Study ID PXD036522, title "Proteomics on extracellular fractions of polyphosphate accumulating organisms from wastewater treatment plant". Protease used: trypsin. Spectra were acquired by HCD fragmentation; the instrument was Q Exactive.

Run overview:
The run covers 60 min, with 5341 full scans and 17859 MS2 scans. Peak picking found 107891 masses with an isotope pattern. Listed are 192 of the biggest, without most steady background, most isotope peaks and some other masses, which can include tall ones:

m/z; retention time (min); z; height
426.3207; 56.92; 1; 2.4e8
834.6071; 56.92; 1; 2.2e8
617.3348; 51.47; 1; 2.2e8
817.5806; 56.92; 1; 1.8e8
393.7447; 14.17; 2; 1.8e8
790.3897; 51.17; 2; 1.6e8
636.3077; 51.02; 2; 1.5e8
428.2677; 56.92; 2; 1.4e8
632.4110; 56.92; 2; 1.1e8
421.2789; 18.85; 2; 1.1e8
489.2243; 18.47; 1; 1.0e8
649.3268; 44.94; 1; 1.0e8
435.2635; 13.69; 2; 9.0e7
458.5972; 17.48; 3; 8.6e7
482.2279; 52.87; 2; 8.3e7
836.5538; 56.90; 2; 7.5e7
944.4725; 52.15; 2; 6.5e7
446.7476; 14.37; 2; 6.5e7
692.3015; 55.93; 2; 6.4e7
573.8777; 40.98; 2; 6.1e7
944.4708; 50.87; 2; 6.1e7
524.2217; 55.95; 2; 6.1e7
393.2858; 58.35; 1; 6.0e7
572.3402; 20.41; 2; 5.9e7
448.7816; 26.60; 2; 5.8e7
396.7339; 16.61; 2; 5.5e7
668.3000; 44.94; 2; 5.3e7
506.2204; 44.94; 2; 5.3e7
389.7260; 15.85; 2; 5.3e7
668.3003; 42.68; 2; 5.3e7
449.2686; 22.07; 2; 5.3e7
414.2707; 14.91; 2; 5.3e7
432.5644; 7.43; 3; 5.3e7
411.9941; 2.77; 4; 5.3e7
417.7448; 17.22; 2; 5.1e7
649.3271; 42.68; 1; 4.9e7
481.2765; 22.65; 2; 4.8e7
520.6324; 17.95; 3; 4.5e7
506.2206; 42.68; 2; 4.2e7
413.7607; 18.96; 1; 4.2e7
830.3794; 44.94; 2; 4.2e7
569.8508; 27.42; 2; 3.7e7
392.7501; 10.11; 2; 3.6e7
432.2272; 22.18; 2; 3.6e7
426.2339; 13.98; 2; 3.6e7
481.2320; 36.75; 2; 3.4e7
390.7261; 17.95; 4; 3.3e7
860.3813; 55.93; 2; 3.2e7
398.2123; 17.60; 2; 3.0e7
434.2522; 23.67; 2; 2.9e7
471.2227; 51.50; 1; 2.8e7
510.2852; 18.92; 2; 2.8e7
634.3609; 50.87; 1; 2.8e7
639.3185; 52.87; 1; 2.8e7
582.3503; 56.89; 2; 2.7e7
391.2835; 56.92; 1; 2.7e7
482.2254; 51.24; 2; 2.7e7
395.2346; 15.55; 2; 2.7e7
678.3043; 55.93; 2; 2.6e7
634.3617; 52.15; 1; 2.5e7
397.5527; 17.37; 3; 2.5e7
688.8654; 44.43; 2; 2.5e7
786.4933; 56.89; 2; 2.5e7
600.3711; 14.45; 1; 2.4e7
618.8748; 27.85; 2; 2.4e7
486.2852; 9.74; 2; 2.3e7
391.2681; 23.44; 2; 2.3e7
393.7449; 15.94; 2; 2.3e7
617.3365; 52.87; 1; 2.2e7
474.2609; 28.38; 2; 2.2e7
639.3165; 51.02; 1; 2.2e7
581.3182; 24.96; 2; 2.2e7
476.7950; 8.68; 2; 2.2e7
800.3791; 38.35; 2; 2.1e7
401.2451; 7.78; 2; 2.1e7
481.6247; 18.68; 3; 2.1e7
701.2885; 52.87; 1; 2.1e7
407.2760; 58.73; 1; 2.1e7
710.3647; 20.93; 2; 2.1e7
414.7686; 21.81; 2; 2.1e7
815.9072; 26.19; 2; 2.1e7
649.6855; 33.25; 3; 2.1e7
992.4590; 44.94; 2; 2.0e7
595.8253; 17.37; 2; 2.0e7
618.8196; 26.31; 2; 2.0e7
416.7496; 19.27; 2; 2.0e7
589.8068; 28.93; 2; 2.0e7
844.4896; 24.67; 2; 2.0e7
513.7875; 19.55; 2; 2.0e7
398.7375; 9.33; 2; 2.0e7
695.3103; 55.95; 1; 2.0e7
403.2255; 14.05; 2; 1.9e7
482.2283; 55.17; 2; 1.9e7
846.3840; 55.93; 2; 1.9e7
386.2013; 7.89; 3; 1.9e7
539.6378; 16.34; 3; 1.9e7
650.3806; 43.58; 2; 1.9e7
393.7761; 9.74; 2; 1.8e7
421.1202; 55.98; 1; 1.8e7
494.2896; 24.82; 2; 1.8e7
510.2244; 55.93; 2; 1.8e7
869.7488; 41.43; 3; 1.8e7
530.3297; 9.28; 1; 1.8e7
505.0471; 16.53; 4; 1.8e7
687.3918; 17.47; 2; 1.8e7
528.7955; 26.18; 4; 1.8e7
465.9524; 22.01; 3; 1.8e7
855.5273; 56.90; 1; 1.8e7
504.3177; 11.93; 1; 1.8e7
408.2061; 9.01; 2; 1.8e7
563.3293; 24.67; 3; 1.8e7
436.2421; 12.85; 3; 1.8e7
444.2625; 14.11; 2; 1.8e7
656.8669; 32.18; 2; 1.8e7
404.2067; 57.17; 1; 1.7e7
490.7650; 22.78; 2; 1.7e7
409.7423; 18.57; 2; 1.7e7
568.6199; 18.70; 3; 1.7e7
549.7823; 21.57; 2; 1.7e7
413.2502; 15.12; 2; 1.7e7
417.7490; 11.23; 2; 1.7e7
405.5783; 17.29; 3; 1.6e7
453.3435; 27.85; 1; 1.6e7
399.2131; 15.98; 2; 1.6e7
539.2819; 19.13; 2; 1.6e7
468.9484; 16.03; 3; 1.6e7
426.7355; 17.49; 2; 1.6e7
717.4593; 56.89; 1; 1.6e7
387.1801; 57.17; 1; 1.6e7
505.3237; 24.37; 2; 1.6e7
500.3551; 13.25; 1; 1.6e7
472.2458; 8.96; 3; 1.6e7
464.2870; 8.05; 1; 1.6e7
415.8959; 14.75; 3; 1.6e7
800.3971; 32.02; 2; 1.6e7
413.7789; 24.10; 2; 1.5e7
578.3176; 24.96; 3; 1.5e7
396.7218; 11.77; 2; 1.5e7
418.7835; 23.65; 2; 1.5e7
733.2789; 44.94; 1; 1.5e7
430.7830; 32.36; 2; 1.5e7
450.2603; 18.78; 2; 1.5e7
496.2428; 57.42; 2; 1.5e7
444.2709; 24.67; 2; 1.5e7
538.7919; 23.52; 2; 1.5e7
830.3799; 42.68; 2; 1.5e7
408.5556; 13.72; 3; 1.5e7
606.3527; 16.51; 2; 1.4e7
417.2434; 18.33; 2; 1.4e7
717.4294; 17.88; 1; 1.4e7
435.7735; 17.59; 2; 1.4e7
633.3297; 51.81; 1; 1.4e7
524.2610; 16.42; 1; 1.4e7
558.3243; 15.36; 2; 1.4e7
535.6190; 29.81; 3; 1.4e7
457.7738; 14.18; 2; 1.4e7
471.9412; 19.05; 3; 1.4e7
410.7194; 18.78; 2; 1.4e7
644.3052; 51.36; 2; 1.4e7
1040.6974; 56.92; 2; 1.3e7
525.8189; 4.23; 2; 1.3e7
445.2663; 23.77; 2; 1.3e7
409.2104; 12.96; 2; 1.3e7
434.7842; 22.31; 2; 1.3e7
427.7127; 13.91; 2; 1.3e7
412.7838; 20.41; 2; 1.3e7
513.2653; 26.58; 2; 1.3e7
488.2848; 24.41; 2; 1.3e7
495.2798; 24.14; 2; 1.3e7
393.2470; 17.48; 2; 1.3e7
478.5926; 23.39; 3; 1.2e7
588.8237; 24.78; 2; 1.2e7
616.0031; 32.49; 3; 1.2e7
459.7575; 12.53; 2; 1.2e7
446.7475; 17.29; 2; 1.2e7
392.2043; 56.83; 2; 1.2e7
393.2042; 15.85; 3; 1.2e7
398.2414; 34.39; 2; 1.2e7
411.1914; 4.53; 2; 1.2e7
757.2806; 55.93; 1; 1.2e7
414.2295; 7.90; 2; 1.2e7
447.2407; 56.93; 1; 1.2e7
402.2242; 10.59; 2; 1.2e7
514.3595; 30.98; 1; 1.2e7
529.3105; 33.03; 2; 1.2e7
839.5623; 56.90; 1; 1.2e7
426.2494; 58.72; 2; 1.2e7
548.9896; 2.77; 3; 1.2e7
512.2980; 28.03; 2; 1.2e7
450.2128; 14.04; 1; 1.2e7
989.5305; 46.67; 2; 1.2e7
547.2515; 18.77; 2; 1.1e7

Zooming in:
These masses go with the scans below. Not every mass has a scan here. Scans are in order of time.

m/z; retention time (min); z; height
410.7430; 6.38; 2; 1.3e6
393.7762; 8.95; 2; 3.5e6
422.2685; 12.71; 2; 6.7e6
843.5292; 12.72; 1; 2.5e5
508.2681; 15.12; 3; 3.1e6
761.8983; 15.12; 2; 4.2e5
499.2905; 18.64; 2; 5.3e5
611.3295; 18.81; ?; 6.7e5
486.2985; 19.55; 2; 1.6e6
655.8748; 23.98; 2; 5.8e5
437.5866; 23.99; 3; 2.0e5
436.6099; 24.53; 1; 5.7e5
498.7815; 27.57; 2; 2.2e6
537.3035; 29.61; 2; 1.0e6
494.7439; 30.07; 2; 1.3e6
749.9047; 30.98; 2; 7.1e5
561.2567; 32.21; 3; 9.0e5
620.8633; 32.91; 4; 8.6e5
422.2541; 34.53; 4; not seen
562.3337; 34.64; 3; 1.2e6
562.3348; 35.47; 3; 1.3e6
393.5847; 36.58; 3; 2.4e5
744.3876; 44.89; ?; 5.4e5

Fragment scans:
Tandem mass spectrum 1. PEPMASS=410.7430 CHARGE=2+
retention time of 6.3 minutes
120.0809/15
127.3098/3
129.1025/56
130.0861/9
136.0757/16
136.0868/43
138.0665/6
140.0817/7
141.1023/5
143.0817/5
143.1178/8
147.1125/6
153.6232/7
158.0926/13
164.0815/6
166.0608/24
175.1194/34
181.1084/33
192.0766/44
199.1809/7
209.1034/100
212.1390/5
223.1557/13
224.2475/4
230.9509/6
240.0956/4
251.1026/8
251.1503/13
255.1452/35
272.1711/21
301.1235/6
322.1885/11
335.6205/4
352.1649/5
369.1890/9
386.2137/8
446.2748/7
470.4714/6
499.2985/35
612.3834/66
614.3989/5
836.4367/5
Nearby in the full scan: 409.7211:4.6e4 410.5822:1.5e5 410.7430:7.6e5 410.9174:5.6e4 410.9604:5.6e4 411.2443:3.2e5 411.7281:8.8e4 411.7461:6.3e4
Peptide candidates:
  AHLINPR - 0.99
Peak identities: 158.09: y1-NH3, 175.12: y1, 181.11: a2, 209.10: b2, 223.16: int. HL-CO, 251.15: int. HL, 255.15: y2-NH3, 272.17: y2, 322.19: b3, 369.19: y3-NH3, 386.21: y3, 499.30: y4, 612.38: y5

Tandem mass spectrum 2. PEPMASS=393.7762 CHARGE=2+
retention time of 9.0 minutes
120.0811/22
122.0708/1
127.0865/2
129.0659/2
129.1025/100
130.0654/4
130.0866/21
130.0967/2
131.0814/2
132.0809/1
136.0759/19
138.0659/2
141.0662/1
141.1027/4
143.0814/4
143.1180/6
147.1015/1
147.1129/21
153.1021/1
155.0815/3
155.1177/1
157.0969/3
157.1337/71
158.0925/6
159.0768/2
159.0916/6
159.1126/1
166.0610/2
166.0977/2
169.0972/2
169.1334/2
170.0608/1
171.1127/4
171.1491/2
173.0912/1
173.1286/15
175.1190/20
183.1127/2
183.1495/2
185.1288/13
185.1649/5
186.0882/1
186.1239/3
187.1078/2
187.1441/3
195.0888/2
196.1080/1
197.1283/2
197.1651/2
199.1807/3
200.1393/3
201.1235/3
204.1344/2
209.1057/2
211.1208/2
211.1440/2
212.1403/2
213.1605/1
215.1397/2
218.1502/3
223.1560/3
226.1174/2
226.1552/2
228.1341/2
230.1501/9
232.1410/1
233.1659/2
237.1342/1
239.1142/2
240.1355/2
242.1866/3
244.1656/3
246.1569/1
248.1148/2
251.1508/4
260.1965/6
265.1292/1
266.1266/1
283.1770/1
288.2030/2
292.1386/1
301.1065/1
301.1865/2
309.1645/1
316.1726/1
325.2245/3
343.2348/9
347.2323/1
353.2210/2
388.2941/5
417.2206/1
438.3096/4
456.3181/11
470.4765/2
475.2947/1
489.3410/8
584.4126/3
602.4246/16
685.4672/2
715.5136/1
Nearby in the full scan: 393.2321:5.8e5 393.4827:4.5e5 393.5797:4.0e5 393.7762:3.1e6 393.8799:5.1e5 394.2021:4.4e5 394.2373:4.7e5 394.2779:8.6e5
Peptide candidates:
  AILTKIK - 0.99
Peak identities: 129.10: y1-H2O, 130.09: y1-NH3, 147.11: y1, 157.13: a2, 185.13: b2, 242.19: y2-H2O, 260.20: y2, 325.22: int. LTK-H2O, 343.23: int. LTK, 388.29: y3, 456.32: int. ILTK, 489.34: y4, 584.41: y5-H2O, 602.42: y5, 715.51: y6

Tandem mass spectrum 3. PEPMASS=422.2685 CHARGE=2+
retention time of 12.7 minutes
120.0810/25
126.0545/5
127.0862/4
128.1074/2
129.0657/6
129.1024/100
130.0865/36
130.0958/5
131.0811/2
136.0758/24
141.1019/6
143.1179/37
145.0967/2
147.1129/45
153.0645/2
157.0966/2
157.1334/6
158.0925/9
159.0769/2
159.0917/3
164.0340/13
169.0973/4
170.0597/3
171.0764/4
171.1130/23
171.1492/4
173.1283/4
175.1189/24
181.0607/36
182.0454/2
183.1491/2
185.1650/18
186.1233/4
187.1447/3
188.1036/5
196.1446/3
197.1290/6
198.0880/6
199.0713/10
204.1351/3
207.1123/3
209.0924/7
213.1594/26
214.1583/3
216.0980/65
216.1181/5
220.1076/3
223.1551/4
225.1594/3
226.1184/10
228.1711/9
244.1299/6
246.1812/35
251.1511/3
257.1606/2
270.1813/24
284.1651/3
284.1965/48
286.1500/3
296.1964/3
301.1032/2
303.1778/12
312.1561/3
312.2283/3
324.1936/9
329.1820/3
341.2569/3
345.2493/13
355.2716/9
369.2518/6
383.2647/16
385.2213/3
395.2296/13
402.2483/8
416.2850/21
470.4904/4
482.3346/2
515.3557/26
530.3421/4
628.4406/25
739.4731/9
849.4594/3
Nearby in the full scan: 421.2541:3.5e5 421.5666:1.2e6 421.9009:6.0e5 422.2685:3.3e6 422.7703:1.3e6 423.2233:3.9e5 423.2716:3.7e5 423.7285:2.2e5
Peptide candidates:
  SQIVAVVK - 0.99
Peak identities: 129.10: y1-H2O, 130.09: y1-NH3, 147.11: y1, 188.10: a2, 198.09: b2-H2O, 199.07: b2-NH3, 216.10: b2, 228.17: y2-H2O, 246.18: y2, 270.18: int. VAV, 284.20: int. IVA, 312.16: b3-NH3, 329.18: b3, 345.25: y3, 369.25: int. VAVV, 383.26: int. IVAV, 416.29: y4, 515.36: y5, 628.44: y6, 739.47: y7-NH3

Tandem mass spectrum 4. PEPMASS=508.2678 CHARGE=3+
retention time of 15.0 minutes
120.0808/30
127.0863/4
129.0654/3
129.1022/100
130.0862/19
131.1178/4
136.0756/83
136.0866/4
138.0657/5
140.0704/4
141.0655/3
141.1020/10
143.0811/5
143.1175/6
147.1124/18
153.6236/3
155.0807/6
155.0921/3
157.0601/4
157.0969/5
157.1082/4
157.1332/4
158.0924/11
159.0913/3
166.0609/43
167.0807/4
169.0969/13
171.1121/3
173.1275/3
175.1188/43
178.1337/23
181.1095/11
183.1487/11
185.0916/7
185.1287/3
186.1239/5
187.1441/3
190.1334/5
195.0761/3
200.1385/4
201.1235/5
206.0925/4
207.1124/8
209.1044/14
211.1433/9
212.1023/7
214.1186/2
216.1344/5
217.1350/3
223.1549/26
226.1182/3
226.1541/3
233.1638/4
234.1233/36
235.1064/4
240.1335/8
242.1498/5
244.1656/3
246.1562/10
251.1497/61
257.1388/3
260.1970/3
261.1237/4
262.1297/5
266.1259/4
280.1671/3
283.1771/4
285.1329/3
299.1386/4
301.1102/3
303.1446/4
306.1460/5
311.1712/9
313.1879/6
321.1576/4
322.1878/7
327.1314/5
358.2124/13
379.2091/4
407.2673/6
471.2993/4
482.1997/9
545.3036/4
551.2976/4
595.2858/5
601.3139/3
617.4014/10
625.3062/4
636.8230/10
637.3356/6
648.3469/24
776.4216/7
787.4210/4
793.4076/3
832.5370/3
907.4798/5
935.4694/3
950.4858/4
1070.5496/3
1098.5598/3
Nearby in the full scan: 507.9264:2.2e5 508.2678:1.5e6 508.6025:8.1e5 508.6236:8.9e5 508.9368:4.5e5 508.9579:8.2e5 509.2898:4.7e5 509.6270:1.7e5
Peptide candidates:
  LHAAYYRPGGVYR - 0.90
Peak identities: 136.08: immonium Y, 157.11: y1-H2O, 158.09: y1-NH3, 175.12: y1, 212.10: int. PGG, 214.12: int. GGV, 223.15: a2, 251.15: b2, 306.15: int. AAY, 311.17: int. PGGV, 321.16: y2-NH3, 322.19: b3, 551.30: y5, 601.31: y10++, 636.82: y11++, 648.35: y6, 787.42: y7-NH3, 950.49: y8-NH3

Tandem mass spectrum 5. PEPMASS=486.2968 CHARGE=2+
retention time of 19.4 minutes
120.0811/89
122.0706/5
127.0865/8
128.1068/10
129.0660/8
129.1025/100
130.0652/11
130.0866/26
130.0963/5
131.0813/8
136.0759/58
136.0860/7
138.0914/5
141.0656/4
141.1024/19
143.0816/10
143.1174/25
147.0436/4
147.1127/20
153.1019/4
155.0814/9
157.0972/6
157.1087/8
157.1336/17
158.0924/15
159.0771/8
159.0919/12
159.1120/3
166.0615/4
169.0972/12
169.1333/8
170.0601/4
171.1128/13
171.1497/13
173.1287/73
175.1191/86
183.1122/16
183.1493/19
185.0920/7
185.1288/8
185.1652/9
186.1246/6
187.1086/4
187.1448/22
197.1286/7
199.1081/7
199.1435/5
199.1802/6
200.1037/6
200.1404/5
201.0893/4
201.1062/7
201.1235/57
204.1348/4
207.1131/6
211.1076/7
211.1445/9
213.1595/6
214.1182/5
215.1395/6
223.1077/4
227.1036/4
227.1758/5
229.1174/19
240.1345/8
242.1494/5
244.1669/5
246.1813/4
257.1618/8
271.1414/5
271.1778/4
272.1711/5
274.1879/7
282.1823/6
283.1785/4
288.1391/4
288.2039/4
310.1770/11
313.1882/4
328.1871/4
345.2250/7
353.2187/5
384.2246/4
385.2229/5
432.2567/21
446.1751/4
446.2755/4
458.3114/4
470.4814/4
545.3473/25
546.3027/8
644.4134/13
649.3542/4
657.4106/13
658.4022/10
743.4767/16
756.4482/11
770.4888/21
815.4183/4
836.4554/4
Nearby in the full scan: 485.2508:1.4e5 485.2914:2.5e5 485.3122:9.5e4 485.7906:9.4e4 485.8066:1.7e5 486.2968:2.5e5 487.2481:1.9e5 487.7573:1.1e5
Peptide candidates:
  EVVVLSAVR - 0.99
Peak identities: 157.11: y1-H2O, 158.09: y1-NH3, 175.12: y1, 201.12: a2, 211.11: b2-H2O, 229.12: b2, 257.16: y2-NH3, 274.19: y2, 310.18: b3-H2O, 328.19: b3, 345.23: y3, 432.26: y4, 644.41: y6, 743.48: y7

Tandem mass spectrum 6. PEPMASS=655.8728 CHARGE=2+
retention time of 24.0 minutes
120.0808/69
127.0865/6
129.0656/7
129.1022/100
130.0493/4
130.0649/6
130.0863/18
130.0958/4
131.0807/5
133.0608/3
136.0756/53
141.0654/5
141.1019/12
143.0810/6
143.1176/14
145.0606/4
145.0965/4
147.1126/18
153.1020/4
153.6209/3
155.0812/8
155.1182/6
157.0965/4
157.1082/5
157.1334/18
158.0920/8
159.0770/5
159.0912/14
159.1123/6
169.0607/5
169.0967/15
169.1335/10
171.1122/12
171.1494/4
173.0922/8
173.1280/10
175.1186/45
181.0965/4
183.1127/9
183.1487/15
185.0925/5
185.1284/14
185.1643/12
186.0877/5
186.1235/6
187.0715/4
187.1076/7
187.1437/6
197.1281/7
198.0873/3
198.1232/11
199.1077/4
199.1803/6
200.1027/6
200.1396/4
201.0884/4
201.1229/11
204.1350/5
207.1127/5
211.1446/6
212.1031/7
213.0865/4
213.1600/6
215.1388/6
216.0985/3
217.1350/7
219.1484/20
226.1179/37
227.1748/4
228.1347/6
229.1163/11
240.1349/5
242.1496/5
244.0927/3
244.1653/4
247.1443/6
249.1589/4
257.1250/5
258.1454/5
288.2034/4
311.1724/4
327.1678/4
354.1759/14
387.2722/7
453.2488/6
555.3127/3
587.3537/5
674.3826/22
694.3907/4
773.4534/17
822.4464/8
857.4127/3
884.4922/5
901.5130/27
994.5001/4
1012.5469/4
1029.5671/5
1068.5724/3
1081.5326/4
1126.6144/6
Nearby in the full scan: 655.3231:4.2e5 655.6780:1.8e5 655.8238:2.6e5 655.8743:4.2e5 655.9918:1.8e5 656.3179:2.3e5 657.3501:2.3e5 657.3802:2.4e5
Peptide candidates:
  IAPQQVSAEVLR - 0.99
Peak identities: 157.11: y1-H2O, 157.13: a2, 158.09: y1-NH3, 175.12: y1, 185.13: b2, 288.20: y2, 387.27: y3, 587.35: y5, 674.38: y6, 773.45: y7, 884.49: y8-NH3, 901.51: y8, 1012.55: y9-NH3, 1029.57: y9, 1126.61: y10

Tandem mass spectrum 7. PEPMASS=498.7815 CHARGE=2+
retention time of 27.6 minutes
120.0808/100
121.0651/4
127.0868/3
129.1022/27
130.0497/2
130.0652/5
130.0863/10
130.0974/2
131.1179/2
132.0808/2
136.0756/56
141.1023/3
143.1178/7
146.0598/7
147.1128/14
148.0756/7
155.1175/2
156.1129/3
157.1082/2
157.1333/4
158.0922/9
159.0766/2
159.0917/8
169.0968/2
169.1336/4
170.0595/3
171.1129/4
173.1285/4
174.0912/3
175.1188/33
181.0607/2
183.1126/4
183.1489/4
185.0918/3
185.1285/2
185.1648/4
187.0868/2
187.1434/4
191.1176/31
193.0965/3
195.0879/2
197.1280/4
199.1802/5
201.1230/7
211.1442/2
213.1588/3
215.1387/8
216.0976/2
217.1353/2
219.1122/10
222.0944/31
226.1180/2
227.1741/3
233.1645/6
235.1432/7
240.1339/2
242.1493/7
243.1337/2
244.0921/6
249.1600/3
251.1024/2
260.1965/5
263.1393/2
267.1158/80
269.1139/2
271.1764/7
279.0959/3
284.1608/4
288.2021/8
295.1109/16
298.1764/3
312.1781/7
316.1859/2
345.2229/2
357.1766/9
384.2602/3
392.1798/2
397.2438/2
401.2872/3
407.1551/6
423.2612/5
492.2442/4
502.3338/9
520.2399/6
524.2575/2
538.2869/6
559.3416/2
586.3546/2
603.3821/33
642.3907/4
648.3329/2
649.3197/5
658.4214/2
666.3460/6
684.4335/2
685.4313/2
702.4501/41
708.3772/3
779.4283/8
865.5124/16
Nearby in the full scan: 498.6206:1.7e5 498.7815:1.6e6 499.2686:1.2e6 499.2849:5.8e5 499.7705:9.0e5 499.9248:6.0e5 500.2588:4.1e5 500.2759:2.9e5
Peptide candidates:
  MYVTTLLR - 0.99
Peak identities: 136.08: immonium Y, 157.11: y1-H2O, 158.09: y1-NH3, 175.12: y1, 267.12: a2, 271.18: y2-NH3, 288.20: y2, 295.11: b2, 298.18: int. TTL-H2O, 316.19: int. TTL, 384.26: y3-NH3, 401.29: y3, 502.33: y4, 586.35: y5-NH3, 603.38: y5, 684.43: y6-H2O, 702.45: y6, 865.51: y7

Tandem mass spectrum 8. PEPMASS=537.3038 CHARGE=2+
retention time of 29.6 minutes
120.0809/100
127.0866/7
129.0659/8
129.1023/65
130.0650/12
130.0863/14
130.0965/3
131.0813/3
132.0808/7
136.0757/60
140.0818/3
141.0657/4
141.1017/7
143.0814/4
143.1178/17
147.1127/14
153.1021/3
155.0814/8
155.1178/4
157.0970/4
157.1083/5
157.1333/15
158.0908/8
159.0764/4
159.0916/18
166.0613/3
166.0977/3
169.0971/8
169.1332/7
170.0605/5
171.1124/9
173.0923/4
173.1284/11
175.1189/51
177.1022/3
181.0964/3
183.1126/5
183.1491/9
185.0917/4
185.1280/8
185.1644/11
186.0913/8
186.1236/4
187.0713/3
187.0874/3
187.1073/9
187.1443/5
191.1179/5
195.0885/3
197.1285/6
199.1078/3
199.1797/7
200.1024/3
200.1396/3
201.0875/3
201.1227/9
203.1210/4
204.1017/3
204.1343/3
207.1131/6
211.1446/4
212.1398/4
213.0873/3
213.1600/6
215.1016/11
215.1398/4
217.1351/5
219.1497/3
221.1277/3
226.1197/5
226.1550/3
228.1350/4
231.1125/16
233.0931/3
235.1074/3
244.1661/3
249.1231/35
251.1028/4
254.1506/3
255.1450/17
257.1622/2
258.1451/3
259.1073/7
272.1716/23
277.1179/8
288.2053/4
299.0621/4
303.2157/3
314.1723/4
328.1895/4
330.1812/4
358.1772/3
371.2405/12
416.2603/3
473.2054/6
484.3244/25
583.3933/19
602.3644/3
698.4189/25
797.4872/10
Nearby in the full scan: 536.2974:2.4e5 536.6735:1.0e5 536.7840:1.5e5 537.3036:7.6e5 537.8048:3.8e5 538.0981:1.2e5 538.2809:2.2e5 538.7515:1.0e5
Peptide candidates:
  EFVDVIVPR - 0.99
Peak identities: 120.08: immonium F, 157.11: y1-H2O, 158.09: y1-NH3, 175.12: y1, 249.12: a2, 255.15: y2-NH3, 259.11: b2-H2O, 272.17: y2, 277.12: b2, 314.17: int. VDV, 328.19: int. DVI, 358.18: b3-H2O, 371.24: y3, 473.21: b4-H2O, 484.32: y4, 583.39: y5, 698.42: y6, 797.49: y7

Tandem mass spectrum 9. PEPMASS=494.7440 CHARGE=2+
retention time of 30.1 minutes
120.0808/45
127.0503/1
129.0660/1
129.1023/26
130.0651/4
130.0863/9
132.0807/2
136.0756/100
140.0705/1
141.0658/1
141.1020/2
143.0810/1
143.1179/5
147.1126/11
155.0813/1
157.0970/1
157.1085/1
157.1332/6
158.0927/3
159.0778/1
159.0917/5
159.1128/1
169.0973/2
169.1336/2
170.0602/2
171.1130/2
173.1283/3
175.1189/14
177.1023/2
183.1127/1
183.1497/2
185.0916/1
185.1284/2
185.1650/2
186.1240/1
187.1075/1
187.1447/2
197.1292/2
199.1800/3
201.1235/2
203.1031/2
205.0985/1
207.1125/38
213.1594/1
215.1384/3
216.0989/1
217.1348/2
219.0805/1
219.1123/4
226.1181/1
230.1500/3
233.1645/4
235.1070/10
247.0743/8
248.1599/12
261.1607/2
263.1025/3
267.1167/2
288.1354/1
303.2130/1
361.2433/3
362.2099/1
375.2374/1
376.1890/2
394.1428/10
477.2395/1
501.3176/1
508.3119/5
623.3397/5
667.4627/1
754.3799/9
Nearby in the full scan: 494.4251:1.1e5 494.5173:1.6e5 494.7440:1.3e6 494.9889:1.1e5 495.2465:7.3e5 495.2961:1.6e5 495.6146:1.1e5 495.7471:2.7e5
Peptide candidates:
  AYMDFLTK - 0.99
Peak identities: 120.08: immonium F, 129.10: y1-H2O, 130.09: y1-NH3, 136.08: immonium Y, 147.11: y1, 187.14: int. LT-CO, 197.13: int. LT-H2O, 207.11: a2, 215.14: int. LT, 219.08: int. MD-CO, 230.15: y2-H2O, 233.16: int. FL-CO, 235.11: b2, 247.07: int. MD, 248.16: y2, 261.16: int. FL, 263.10: int. DF, 361.24: y3, 376.19: int. DFL, 394.14: int. MDF, 508.31: y4, 623.34: y5, 754.38: y6

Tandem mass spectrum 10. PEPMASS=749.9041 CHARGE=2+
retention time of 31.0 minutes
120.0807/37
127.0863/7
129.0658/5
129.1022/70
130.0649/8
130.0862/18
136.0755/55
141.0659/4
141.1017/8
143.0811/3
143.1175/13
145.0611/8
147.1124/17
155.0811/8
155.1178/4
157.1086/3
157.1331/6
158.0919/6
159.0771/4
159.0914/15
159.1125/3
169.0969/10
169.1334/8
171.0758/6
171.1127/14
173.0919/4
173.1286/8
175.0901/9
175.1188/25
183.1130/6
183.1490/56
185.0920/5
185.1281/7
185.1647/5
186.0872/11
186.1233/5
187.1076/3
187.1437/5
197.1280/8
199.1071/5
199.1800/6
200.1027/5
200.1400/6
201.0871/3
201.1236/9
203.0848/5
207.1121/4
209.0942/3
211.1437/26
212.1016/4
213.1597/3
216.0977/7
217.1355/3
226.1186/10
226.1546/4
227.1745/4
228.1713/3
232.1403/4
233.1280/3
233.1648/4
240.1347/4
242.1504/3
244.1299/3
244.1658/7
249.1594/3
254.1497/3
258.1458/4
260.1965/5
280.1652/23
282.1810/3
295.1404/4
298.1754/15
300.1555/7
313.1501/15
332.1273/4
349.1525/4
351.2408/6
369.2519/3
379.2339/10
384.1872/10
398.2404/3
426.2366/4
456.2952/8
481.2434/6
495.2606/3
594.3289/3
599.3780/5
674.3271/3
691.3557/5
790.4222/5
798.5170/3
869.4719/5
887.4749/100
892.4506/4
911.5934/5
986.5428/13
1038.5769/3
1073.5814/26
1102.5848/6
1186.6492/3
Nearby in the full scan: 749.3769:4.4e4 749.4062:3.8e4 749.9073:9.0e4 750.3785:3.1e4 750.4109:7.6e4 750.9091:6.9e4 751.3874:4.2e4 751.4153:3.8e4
Peptide candidates:
  SGAPISVPVGMGTLGR - 0.99
Peak identities: 145.06: b2, 157.11: y1-H2O, 158.09: y1-NH3, 175.12: y1, 216.10: b3, 226.12: int. GAP, 232.14: y2, 254.15: int. PVG, 280.17: int. PIS-H2O, 282.18: int. API, 295.14: b4-H2O, 298.18: int. PIS, 313.15: b4, 398.24: a5, 426.24: b5, 495.26: b6-H2O, 594.33: b7-H2O, 674.33: y7-NH3, 691.36: y7, 790.42: y8, 869.47: y9-H2O, 887.47: y9, 986.54: y10, 1073.58: y11, 1186.65: y12

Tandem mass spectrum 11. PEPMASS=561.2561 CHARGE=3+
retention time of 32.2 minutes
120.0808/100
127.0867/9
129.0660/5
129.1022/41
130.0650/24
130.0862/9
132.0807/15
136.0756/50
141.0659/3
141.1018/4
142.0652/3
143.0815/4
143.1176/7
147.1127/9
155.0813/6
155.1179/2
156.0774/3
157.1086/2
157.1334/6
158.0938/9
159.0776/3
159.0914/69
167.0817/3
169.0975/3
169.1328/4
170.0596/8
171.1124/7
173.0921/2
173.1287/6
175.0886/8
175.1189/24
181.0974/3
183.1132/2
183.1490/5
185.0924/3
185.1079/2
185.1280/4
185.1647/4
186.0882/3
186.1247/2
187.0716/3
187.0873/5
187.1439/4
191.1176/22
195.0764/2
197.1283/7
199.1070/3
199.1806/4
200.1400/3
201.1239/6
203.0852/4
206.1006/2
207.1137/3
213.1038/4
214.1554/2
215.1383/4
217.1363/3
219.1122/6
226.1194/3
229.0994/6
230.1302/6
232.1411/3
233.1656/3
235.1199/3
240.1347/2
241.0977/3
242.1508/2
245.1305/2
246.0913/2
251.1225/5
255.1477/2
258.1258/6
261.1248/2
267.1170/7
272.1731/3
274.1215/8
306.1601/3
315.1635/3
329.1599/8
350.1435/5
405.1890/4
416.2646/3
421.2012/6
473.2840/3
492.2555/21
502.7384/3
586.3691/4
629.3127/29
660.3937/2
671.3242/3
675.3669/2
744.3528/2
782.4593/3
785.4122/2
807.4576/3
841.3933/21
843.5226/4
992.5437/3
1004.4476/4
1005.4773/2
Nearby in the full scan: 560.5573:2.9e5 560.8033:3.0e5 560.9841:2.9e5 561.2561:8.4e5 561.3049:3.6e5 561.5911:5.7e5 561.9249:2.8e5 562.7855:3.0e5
Peptide candidates:
  AFWAAMYPDHPYGR - 0.99
Peak identities: 120.08: immonium F, 136.08: immonium Y, 143.08: int. AA, 157.11: y1-H2O, 158.09: y1-NH3, 159.09: immonium W, 175.09: int. AM-CO, 175.12: y1, 191.12: a2, 203.09: int. AM, 219.11: b2, 230.13: int. WA-CO, 232.14: y2, 235.12: int. HP, 258.13: int. WA, 261.12: int. YP, 274.12: int. AAM, 315.16: y5++, 329.16: int. WAA, 350.14: int. PDH, 405.19: b3, 421.20: y7++, 492.26: y4, 502.74: y8++, 629.31: y5, 744.35: y6, 841.39: y7, 1004.45: y8

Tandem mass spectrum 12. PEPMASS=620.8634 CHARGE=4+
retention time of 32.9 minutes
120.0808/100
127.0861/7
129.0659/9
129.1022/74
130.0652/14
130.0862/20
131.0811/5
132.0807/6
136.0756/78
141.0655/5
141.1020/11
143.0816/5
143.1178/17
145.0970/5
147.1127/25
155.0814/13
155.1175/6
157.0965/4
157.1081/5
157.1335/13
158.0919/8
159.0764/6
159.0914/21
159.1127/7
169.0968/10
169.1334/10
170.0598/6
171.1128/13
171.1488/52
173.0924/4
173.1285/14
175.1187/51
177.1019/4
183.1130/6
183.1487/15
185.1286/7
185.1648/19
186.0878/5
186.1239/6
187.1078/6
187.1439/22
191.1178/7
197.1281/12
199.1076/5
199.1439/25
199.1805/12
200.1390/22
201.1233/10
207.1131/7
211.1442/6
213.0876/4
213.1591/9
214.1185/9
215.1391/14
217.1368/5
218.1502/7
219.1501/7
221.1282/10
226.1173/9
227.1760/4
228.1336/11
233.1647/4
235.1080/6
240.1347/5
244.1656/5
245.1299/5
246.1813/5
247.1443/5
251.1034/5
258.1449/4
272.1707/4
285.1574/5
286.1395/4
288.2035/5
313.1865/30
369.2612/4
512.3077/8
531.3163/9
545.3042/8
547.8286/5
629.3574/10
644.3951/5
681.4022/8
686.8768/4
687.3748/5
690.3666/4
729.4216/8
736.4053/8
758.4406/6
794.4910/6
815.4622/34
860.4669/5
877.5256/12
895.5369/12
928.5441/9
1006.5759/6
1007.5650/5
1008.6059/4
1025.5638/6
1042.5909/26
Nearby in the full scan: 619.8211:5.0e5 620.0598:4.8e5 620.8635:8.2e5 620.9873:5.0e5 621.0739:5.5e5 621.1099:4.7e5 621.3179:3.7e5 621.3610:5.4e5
Peptide candidates:
  VIRPGGTLTIVDYAPASRLNPLR as its M+1 isotope - 0.99
Peak identities: 136.08: immonium Y, 157.11: y1-H2O, 158.09: y1-NH3, 175.12: y1, 185.16: a2, 213.16: b2, 240.13: int. APA, 288.20: y2, 369.26: b3, 512.31: y9++, 547.83: y10++, 629.36: y11++, 681.40: b7, 686.88: y12++, 687.37: y12++ isotope, 736.41: y13++, 794.49: b8, 877.53: b9-H2O, 895.54: b9, 1006.58: y9-NH3, 1007.57: y19++, 1008.61: b10

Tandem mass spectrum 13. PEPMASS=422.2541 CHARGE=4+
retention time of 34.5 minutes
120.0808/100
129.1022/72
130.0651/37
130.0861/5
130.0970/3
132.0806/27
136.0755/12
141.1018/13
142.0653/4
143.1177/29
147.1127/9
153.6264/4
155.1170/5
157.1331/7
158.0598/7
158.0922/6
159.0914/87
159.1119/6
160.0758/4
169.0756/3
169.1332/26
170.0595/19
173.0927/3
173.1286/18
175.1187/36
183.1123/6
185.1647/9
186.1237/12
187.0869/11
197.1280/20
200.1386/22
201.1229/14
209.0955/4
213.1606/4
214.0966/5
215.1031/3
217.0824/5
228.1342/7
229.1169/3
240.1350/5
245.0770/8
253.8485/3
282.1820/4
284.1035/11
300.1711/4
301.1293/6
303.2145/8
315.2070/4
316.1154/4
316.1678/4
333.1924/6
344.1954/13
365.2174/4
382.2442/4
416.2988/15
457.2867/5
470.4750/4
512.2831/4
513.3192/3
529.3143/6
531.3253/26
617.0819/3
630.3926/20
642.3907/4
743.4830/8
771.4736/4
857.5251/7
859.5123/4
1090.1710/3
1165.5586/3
Peptide candidates:
  GKPVFLWNLVDLKR as its M+1 isotope - 0.99
Peak identities: 120.08: immonium F, 158.09: y1-NH3, 159.09: immonium W, 169.13: int. PV-CO, 175.12: y1, 183.11: b4-NH3++, 185.16: int. LV-CO, 186.12: b2, 197.13: int. PV, 200.14: y3-NH3++, 201.12: int. DL-CO, 213.16: int. LV, 215.10: int. VD, 228.13: int. NL, 229.12: int. DL, 300.17: int. LW, 301.13: int. WN, 303.21: y2, 344.20: int. PVF, 365.22: b4-NH3, 382.24: b4, 416.30: y3, 512.28: b5-NH3, 513.32: y4-H2O, 529.31: b5, 531.33: y4, 630.39: y5, 642.39: b6, 743.48: y6, 857.53: y7

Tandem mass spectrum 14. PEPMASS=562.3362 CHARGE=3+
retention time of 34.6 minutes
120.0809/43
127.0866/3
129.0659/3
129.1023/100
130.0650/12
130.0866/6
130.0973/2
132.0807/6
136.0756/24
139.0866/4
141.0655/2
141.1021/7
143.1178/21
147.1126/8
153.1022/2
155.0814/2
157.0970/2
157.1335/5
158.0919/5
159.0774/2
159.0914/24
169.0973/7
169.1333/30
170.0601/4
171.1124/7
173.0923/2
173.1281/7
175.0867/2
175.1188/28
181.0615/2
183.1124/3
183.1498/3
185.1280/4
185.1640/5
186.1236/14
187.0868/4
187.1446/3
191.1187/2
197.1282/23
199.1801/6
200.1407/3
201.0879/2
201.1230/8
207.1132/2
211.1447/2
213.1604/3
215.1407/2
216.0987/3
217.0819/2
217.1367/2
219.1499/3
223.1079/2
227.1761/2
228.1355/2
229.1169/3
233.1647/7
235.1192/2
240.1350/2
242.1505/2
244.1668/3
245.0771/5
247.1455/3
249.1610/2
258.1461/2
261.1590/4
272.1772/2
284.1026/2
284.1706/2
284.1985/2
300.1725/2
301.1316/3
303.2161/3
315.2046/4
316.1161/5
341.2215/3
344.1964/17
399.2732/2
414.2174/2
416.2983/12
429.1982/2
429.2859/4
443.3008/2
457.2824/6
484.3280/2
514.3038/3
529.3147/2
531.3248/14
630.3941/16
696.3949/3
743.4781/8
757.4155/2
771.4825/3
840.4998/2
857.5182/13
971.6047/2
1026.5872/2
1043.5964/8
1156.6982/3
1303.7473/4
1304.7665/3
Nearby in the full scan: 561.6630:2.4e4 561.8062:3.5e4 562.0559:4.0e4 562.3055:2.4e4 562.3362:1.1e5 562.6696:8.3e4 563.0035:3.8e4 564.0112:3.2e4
Peptide candidates:
  GKPVFLWNLVDLKR - 0.99
Peak identities: 120.08: immonium F, 158.09: y1-NH3, 159.09: immonium W, 169.10: b2-NH3, 175.12: y1, 183.11: b4-NH3++, 186.12: b2, 200.14: y3-NH3++, 303.22: y2, 344.20: int. PVF, 399.27: y3-NH3, 416.30: y3, 457.28: int. PVFL, 514.30: y4-NH3, 529.31: b5, 531.32: y4, 630.39: y5, 743.48: y6, 840.50: y7-NH3, 857.52: y7, 1043.60: y8, 1303.75: y10

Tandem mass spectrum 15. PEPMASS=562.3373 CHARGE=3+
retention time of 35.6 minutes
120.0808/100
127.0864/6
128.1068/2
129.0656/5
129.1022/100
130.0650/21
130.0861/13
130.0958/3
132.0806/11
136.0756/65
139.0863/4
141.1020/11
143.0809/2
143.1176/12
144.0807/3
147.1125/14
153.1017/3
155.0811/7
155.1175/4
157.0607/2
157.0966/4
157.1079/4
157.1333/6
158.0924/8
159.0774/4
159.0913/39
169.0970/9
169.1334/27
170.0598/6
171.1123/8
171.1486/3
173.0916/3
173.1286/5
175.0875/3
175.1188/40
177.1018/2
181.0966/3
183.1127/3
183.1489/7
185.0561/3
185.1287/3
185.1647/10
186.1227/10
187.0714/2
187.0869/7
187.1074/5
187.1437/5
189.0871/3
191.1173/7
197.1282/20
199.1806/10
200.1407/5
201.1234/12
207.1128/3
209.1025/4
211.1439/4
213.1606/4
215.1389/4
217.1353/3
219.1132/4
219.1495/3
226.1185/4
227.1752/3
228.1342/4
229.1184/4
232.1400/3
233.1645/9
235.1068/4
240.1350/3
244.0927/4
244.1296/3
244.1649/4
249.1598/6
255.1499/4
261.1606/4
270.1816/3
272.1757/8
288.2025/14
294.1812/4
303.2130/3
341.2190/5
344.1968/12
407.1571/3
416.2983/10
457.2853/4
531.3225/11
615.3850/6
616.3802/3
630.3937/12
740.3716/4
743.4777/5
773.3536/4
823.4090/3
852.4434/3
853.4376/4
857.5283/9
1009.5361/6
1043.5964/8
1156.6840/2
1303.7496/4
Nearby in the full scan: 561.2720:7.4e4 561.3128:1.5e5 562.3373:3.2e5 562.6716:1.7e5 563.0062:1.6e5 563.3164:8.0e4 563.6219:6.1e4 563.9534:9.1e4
Same precursor as scan 14. The peaks in common include that scan's y2, y3, y4, y5, y6, y7, y8 and y10.
Peptide candidates:
  GKPVFLWNLVDLKR - 0.99
Peak identities: 120.08: immonium F, 157.11: y1-H2O, 158.09: y1-NH3, 159.09: immonium W, 169.10: b2-NH3, 175.12: y1, 183.11: b4-NH3++, 186.12: b2, 200.14: y3-NH3++, 303.21: y2, 344.20: int. PVF, 416.30: y3, 531.32: y4, 630.39: y5, 743.48: y6, 857.53: y7, 1043.60: y8, 1156.68: y9, 1303.75: y10

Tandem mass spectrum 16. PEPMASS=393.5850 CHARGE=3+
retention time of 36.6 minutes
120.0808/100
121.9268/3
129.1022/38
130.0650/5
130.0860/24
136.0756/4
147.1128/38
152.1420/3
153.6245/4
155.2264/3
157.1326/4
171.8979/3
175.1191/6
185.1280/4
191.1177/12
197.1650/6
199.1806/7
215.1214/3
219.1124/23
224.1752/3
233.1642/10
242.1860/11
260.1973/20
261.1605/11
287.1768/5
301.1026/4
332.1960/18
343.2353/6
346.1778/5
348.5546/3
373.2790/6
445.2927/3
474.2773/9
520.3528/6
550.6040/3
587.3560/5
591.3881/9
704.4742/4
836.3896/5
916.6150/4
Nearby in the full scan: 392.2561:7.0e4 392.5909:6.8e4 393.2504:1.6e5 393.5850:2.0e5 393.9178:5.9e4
Peptide candidates:
  KLTMLAFIIK as its M+1 isotope - 0.50
  KLTMLAFLIK as its M+1 isotope - 0.50
The I/L forms fit the peaks equally well.
Peak identities (top candidate): 120.08: immonium F, 129.10: y1-H2O, 130.09: y1-NH3, 147.11: y1, 157.13: int. LA-CO, 185.13: int. LA, 191.12: int. AF-CO, 219.11: int. AF, 224.18: b2-H2O, 233.16: int. FI-CO, 242.19: b2, 260.20: y2, 261.16: int. FI, 332.20: int. LAF, 343.24: b3, 346.18: int. LTM, 373.28: y3, 474.28: b4, 520.35: y4, 587.36: b5, 591.39: y5, 704.47: y6

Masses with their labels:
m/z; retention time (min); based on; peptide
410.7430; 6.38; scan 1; AHLINPR
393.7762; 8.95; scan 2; AILTKIK
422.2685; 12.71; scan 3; SQIVAVVK
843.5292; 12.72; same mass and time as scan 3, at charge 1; SQIVAVVK
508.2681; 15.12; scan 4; LHAAYYRPGGVYR
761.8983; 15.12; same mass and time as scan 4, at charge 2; LHAAYYRPGGVYR
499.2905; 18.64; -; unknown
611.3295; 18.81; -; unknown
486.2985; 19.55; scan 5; EVVVLSAVR
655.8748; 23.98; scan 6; IAPQQVSAEVLR
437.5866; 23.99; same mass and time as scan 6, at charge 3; IAPQQVSAEVLR
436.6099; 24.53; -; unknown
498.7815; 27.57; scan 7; MYVTTLLR
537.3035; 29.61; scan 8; EFVDVIVPR
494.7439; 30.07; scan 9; AYMDFLTK
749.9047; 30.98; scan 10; SGAPISVPVGMGTLGR
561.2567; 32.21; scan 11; AFWAAMYPDHPYGR
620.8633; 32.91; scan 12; VIRPGGTLTIVDYAPASRLNPLR as its M+1 isotope
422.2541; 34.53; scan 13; GKPVFLWNLVDLKR as its M+1 isotope
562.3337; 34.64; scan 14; GKPVFLWNLVDLKR
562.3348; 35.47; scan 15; GKPVFLWNLVDLKR
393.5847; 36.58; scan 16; KLTMLAFIIK as its M+1 isotope (I or L uncertain)
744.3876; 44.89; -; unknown